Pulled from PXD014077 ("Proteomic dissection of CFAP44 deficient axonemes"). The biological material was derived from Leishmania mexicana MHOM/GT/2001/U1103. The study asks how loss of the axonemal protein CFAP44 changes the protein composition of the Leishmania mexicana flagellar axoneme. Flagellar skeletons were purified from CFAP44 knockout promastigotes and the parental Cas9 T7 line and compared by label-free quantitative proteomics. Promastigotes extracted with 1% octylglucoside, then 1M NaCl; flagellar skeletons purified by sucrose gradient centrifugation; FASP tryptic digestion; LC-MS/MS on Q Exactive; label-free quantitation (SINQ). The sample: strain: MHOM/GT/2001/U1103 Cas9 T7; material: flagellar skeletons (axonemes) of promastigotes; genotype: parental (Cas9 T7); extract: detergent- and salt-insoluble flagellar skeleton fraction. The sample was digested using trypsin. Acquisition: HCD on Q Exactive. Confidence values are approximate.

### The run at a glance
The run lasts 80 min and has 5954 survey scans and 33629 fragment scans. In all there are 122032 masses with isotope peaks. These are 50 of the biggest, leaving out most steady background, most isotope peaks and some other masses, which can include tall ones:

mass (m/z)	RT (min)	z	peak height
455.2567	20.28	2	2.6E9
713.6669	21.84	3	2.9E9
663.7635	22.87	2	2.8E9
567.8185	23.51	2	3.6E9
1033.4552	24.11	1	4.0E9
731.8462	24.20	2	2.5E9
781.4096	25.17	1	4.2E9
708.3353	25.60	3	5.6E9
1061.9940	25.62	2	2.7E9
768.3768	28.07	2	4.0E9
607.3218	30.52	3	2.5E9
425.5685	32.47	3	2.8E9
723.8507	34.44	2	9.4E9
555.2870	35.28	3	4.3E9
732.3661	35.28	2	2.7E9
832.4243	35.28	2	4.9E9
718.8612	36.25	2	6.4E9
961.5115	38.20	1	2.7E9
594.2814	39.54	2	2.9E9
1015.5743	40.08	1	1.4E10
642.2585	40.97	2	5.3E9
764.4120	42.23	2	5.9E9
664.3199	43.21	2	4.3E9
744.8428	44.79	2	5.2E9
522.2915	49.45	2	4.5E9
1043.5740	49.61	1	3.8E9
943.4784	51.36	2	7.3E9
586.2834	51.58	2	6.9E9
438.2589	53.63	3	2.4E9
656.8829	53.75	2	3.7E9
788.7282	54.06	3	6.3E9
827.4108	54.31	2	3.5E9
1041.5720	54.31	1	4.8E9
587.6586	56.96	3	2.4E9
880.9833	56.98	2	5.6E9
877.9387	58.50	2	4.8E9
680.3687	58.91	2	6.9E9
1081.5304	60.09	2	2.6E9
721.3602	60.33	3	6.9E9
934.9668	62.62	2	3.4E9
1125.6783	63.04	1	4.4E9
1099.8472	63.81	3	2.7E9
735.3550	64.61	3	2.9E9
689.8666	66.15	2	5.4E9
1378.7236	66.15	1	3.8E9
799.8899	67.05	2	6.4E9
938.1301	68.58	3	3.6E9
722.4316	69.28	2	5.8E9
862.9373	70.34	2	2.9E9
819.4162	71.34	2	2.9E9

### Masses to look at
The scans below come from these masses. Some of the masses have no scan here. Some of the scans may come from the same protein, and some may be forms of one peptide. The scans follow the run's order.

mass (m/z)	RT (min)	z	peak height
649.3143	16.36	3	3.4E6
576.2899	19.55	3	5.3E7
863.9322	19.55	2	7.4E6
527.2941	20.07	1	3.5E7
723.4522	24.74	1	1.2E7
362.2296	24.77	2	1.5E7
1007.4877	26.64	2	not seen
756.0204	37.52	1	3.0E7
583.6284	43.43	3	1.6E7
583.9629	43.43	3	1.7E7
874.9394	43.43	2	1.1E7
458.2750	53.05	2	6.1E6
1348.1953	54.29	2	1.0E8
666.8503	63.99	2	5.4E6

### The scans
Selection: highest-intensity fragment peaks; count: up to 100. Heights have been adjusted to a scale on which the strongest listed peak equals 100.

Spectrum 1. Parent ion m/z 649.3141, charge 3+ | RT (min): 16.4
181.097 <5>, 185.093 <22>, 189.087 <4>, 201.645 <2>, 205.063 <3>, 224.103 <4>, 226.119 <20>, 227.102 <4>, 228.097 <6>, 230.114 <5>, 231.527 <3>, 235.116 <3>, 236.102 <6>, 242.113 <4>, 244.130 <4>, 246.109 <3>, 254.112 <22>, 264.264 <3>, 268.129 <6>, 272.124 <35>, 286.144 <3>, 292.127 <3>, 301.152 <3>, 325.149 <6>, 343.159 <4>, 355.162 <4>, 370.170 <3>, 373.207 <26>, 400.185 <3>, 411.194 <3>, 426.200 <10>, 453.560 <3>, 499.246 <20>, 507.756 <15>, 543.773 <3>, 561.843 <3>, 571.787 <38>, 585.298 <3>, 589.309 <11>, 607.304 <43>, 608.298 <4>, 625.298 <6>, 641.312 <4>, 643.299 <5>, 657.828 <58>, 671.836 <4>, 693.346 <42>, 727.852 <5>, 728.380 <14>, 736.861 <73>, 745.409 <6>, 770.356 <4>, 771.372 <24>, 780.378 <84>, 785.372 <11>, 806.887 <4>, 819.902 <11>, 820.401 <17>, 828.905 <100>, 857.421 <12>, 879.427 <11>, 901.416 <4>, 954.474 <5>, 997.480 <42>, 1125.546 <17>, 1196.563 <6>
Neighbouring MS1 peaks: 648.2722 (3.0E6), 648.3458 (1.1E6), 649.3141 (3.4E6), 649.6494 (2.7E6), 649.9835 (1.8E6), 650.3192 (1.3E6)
First choice: STTPSSATAGAPGDRGSAQAR (almost certain)
From: ATP-dependent RNA helicase (LMXM_31_2230, E9B304)
Explained peaks: y(18)++ 828.905 | y(17)++ 780.378 | y(16)++ 736.861 | y(14)++ 657.828 | y(13)++ 607.304 | y(15)++ 693.346 | y(10)-NH3 997.480 | y(12)++ 571.787 | b(3)-H2O 272.124 | y(7)++ 373.207 | y(17)-H2O++ 771.372 | int. PS 185.093 | int. GAP 226.119 | y(10)-NH3++ 499.246 | y(18)-H2O++ isotope 820.401 | y(12)-NH3 1125.546 | y(10)++ 507.756 | y(7)-NH3 728.380 | y(18)-H2O++ 819.902 | y(19)++ 879.427 | y(6) 589.309 | y(7) 745.409 | int. SSA-H2O 228.097 | int. TAG 230.114 | y(16)-H2O++ 727.852 | int. PSSA 343.159 | b(2) 189.087 | int. ATA 244.130 | int. ATAG 301.152 | int. SSA 246.109

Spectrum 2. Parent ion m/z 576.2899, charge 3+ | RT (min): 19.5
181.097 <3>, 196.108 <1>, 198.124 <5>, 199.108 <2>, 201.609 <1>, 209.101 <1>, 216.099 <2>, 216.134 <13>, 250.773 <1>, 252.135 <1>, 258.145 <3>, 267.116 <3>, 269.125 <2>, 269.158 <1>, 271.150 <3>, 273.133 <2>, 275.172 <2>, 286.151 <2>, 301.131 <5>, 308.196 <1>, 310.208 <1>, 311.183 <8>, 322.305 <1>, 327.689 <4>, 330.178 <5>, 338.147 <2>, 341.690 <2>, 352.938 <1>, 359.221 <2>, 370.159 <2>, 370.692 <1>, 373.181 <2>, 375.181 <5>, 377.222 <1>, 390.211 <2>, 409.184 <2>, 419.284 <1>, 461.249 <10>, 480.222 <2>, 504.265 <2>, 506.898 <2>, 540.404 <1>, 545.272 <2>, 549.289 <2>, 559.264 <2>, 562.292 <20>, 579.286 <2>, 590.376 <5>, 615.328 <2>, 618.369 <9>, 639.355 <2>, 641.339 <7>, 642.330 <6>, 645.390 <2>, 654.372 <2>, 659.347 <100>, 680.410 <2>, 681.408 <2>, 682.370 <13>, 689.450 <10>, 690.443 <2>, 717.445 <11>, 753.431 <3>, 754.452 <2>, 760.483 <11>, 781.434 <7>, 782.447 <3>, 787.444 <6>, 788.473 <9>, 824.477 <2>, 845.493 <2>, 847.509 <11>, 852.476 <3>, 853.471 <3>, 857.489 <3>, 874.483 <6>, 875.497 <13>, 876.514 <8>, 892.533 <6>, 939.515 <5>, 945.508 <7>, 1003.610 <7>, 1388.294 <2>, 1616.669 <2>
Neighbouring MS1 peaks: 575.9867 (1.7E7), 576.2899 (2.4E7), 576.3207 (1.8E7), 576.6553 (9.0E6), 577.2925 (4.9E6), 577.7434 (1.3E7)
First choice: EAHAAVTQNC(cam)ATVVQK (highly likely)
From: Uncharacterized protein (LMXM_22_0180, E9AVK2)
Explained peaks: y(2)-NH3 258.145 | b(6) 579.286 | y(11)-H2O++ 615.328 | b(5) 480.222 | y(2) 275.172 | y(6) 645.390 | b(4) 409.184 | b(3) 338.147
Looks chimeric with: AM(ox)RPPLVASKPTASQR/3 at m/z 575.99, with b(3) 375.181 | y(3) 390.211 | y(4) 461.249 | y(5) 562.292 | y(6) 659.347 | b(6) 682.370 | y(7) 787.444 | b(8) 852.476 | b(9) 939.515 | y(9) 945.508

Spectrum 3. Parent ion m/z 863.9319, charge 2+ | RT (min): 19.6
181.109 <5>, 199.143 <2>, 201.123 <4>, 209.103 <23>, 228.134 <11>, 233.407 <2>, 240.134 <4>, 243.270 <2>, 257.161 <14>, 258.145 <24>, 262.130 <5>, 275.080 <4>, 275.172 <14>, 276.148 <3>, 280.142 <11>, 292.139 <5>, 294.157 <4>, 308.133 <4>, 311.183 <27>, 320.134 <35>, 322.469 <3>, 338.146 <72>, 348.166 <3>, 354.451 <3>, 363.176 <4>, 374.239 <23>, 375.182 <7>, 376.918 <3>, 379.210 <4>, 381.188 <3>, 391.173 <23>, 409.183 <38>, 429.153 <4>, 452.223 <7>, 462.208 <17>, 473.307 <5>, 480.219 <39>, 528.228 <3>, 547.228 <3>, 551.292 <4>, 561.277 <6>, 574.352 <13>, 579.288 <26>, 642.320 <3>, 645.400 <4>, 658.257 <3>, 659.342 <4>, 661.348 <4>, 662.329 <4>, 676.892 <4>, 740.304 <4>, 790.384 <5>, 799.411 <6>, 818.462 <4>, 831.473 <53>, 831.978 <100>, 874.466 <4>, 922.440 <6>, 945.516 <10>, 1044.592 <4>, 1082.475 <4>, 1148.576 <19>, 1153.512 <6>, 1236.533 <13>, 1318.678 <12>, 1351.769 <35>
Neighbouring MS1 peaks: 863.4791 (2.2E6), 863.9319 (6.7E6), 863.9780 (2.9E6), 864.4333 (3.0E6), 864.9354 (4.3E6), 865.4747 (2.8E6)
Same neutral mass as scan 2, in a different charge state and at about the same time. The peaks in common include scan 2's b(3), b(4), b(5), b(6), y(2) and y(6).
First choice: EAHAAVTQNC(cam)ATVVQK (almost certain)
From: Uncharacterized protein (LMXM_22_0180, E9AVK2)
Explained peaks: b(3) 338.146 | b(5) 480.219 | b(4) 409.183 | b(3)-H2O 320.134 | b(6) 579.288 | y(2)-NH3 258.145 | b(4)-H2O 391.173 | int. AH 209.103 | y(3) 374.239 | y(10) 1148.576 | b(5)-H2O 462.208 | y(2) 275.172 | y(2)-H2O 257.161 | y(5) 574.352 | b(12)-H2O 1236.533 | y(12) 1318.678 | int. AHA 280.142 | int. VQ 228.134 | a(5) 452.223 | b(11) 1153.512 | b(6)-H2O 561.277 | y(15)++ 799.411 | b(9) 922.440 | b(8)-H2O 790.384 | y(4) 473.307 | int. AH-CO 181.109 | int. NC(cam) 275.080 | y(6) 645.400 | b(10) 1082.475 | int. VT 201.123 | a(6) 551.292 | b(7)-H2O 662.329 | int. HAAV 379.210 | a(4) 381.188 | int. VV 199.143

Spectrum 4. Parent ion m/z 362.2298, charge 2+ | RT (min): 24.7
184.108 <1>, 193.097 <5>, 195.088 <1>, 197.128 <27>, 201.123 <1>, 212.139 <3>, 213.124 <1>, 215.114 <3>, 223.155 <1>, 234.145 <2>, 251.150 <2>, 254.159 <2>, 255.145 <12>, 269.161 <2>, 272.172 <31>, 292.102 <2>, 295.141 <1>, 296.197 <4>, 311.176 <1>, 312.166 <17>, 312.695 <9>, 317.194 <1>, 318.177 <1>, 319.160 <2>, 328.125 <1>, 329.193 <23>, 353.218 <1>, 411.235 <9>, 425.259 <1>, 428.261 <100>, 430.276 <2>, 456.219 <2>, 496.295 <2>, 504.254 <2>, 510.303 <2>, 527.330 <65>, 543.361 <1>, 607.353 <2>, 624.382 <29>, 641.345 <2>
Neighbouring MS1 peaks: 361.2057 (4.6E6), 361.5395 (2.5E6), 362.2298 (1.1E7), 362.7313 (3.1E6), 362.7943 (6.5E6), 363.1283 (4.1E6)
First choice: VPVVGPR (almost certain)
From: Uncharacterized protein (LMXM_22_0180, E9AVK2)
Explained peaks: y(4) 428.261 | y(5) 527.330 | y(2) 272.172 | y(6) 624.382 | b(2) 197.128 | y(3) 329.193 | y(3)-NH3 312.166 | y(2)-NH3 255.145 | y(4)-NH3 411.235 | y(6)++ 312.695 | b(3) 296.197 | y(6)-NH3 607.353 | y(2)-H2O 254.159 | y(5)-NH3 510.303 | int. PVVG 353.218

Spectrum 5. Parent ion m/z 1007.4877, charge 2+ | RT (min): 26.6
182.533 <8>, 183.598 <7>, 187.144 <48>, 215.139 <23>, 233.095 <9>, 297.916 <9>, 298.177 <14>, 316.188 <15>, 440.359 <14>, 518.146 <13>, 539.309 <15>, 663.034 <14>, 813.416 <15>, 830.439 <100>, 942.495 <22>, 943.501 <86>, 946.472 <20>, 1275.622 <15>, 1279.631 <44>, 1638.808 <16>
First choice: unidentified

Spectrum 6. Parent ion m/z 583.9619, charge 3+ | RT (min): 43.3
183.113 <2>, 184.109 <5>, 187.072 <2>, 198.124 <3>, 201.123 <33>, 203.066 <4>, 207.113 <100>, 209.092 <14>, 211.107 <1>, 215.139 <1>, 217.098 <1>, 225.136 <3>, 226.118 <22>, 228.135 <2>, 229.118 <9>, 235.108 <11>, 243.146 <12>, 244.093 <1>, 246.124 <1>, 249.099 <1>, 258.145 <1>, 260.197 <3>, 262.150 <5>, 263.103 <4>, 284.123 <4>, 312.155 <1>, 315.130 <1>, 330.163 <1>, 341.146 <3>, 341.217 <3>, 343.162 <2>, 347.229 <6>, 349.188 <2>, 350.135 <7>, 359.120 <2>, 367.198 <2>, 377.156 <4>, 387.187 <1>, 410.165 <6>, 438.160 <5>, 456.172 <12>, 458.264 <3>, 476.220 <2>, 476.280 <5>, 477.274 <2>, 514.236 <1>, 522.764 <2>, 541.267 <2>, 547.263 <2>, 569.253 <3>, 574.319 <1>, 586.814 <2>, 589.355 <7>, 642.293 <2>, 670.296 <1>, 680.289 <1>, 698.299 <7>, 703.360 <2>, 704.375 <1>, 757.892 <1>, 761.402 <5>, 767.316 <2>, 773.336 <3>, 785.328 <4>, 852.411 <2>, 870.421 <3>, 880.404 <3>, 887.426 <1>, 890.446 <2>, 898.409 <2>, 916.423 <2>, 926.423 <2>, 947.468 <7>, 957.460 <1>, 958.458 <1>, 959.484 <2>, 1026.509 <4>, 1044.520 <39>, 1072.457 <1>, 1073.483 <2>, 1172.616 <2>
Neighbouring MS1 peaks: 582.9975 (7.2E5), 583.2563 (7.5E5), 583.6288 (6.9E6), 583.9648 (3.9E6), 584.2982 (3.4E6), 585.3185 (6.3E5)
First choice: SFDINKPGEGDIESLK via the M+1 peak (almost certain)
From: protein-synthesizing GTPase (LMXM_09_1070, E9AMV9)
Explained peaks: a(2) 207.113 | y(10) 1044.520 | int. SL 201.123 | int. NK 243.146 | int. PGEGD 456.172 | b(2) 235.108 | int. DI 229.118 | b(3) 350.135 | y(5) 589.355 | y(9) 947.468 | y(3) 347.229 | y(7) 761.402 | int. FD 263.103 | y(10)-H2O 1026.509 | int. PGE 284.123 | int. PGEG 341.146 | y(2) 260.197 | int. PGEGDI 569.253 | y(4)-H2O 458.264 | int. IN 228.135 | y(11)++ 586.814 | int. SL-H2O 183.113 | y(10)++ 522.764 | int. DIN 343.162 | int. GE 187.072 | y(11) 1172.616 | y(8) 890.446 | int. GEGD 359.120 | int. GEG 244.093 | b(2)-H2O 217.098 | y(14)++ 757.892

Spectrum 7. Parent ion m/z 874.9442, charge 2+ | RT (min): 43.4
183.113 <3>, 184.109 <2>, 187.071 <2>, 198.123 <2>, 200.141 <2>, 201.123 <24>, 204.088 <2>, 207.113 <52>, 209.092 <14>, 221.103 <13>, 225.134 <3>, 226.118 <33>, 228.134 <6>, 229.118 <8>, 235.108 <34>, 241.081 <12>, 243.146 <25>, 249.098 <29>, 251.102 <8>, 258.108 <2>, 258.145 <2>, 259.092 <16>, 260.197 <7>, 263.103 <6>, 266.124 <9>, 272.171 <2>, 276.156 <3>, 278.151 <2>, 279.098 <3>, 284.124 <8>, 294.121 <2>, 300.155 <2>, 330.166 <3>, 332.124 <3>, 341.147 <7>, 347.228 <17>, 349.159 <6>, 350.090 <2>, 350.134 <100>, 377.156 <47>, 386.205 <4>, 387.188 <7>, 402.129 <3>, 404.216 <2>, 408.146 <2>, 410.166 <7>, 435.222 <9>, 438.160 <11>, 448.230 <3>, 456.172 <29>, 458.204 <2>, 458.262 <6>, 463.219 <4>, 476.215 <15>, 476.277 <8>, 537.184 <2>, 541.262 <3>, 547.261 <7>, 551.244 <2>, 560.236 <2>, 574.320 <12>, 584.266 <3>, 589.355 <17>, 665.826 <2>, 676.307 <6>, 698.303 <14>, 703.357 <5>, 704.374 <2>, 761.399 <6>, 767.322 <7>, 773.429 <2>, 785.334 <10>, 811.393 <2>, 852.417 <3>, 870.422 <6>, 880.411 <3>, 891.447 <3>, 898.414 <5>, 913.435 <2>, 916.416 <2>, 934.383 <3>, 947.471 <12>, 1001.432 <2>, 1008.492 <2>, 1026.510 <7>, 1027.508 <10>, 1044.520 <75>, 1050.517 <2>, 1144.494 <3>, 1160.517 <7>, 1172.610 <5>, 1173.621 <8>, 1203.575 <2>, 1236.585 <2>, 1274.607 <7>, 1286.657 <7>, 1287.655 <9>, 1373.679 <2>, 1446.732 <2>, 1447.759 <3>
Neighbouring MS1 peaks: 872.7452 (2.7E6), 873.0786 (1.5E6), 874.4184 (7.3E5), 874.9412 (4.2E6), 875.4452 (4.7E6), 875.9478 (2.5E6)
First choice: SFDINKPGEGDIESLK (almost certain)
From: protein-synthesizing GTPase (LMXM_09_1070, E9AMV9)
Explained peaks: b(3) 350.134 | y(10) 1044.520 | a(2) 207.113 | b(2) 235.108 | int. PGEGD 456.172 | int. NK 243.146 | int. SL 201.123 | y(5) 589.355 | y(3) 347.228 | y(9) 947.471 | a(4) 435.222 | y(12) isotope 1287.655 | int. PGE 284.124 | int. DI 229.118 | y(4) 476.277 | y(2) 260.197 | y(10)-H2O 1026.510 | y(12) 1286.657 | b(11) 1160.517 | int. PGEG 341.147 | y(4)-H2O 458.262 | int. FD 263.103 | y(7) 761.399 | int. IN 228.134 | y(11) 1172.610 | b(4) 463.219 | int. SL-H2O 183.113 | b(3)-H2O 332.124 | int. IES 330.166 | int. IN-CO 200.141 | y(6) 704.374 | b(5)-NH3 560.236 | int. GE 187.071

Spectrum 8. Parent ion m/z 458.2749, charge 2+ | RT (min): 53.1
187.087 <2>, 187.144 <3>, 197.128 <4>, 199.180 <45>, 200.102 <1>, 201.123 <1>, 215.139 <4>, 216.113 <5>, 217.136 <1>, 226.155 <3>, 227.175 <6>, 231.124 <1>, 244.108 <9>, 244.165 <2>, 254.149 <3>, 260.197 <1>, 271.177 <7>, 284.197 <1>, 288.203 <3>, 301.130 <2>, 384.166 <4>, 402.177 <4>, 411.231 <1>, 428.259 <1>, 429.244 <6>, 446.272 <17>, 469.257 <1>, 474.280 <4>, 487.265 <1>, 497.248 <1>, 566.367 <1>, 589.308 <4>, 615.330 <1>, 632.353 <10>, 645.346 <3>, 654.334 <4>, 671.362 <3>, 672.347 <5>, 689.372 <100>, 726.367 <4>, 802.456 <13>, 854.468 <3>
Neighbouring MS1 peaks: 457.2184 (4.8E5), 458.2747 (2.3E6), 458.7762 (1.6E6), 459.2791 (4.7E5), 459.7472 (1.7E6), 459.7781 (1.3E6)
First choice: LIGWGTIR (almost certain)
From: protein-synthesizing GTPase (LMXM_09_1070, E9AMV9)
Explained peaks: y(6) 689.372 | a(2) 199.180 | y(4) 446.272 | y(7) 802.456 | y(5) 632.353 | int. GW 244.108 | y(2)-NH3 271.177 | b(2) 227.175 | y(4)-NH3 429.244 | y(6)-NH3 672.347 | int. GW-CO 216.113 | int. TI-H2O 197.128 | int. TI 215.139 | int. GWGT 402.177 | y(2) 288.203 | y(6)-H2O 671.362 | int. TI-CO 187.144 | int. GWG 301.130 | b(3) 284.197 | y(4)-H2O 428.259 | y(5)-NH3 615.330

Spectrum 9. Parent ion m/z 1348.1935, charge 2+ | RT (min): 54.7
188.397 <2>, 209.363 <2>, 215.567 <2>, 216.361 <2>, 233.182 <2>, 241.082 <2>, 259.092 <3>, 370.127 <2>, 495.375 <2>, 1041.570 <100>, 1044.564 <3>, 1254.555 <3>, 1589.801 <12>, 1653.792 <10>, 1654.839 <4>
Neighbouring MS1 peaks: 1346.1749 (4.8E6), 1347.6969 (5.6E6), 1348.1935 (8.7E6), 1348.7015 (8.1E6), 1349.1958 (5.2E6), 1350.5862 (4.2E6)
First choice: no confident match

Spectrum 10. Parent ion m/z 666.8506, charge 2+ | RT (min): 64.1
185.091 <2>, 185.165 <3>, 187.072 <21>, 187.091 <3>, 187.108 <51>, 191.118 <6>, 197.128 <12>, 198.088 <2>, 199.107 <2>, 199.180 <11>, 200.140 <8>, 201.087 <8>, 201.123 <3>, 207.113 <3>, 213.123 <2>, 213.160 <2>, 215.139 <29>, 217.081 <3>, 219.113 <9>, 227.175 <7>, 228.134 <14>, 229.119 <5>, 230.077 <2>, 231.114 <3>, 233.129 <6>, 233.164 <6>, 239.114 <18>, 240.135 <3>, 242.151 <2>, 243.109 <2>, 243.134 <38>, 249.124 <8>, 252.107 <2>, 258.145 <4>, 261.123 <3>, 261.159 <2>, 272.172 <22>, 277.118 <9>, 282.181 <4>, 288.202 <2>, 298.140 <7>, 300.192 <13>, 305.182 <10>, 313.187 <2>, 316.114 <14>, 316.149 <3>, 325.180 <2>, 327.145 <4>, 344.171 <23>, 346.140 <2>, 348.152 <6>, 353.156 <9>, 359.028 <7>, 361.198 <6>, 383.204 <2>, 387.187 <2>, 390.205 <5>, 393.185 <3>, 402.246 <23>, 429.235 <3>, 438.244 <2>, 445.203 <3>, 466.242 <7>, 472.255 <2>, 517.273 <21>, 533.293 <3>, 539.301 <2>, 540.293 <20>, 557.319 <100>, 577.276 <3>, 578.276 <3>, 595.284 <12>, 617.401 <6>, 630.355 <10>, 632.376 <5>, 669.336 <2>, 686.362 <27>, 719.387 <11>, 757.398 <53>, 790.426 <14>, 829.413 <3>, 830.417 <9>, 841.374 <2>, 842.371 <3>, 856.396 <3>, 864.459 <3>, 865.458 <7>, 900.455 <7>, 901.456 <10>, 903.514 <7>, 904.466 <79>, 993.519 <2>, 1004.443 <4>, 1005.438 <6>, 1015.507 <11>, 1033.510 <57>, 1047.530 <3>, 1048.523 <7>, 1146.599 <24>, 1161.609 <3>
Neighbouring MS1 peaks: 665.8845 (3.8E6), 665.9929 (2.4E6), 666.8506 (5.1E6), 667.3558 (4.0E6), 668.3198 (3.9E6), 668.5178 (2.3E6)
First choice: SVIEFAEPVWR (almost certain)
From: Uncharacterized protein (LMXM_31_0050, E9B2C5)
Explained peaks: y(4) 557.319 | y(7) 904.466 | y(8) 1033.510 | y(6) 757.398 | b(2) 187.108 | int. IE 243.134 | int. IE-CO 215.139 | y(5) 686.362 | y(9) 1146.599 | y(2)-NH3 344.171 | y(4)-NH3 540.293 | b(3) 300.192 | int. PV 197.128 | y(8)-H2O 1015.507 | int. FA 219.113 | int. EF 277.118 | int. EF-CO 249.124 | int. AE 201.087 | int. AEP 298.140 | y(2) 361.198 | int. FA-CO 191.118 | int. IEF 390.205 | b(3)-H2O 282.181 | b(4) 429.235 | int. VI-CO 185.165 | int. VI 213.160 | y(5)-NH3 669.336

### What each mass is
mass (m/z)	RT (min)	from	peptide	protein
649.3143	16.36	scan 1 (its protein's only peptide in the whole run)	STTPSSATAGAPGDRGSAQAR	ATP-dependent RNA helicase (E9B304) (rests on one peptide)
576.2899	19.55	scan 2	EAHAAVTQNC(cam)ATVVQK	Uncharacterized protein (E9AVK2)
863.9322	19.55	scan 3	EAHAAVTQNC(cam)ATVVQK	Uncharacterized protein (E9AVK2)
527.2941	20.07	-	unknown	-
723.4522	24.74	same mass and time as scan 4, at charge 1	VPVVGPR	Uncharacterized protein (E9AVK2)
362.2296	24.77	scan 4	VPVVGPR	Uncharacterized protein (E9AVK2)
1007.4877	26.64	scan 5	unknown	-
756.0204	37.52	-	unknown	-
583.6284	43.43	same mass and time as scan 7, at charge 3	SFDINKPGEGDIESLK	protein-synthesizing GTPase (E9AMV9)
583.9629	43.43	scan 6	SFDINKPGEGDIESLK via the M+1 peak	protein-synthesizing GTPase (E9AMV9)
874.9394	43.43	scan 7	SFDINKPGEGDIESLK	protein-synthesizing GTPase (E9AMV9)
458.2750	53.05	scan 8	LIGWGTIR	protein-synthesizing GTPase (E9AMV9)
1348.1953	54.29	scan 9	unknown	-
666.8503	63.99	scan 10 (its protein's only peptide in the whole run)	SVIEFAEPVWR	Uncharacterized protein (E9B2C5) (rests on one peptide)

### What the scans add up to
- Scans 2, 3 and 4: 2 peptides of Uncharacterized protein (LMXM_22_0180, E9AVK2). These scans cover residues 204-226 of its 259 residues.
- Scans 6, 7 and 8: 2 peptides of protein-synthesizing GTPase (LMXM_09_1070, E9AMV9). These scans cover residues 263-278 and 463-470 of its 479 residues.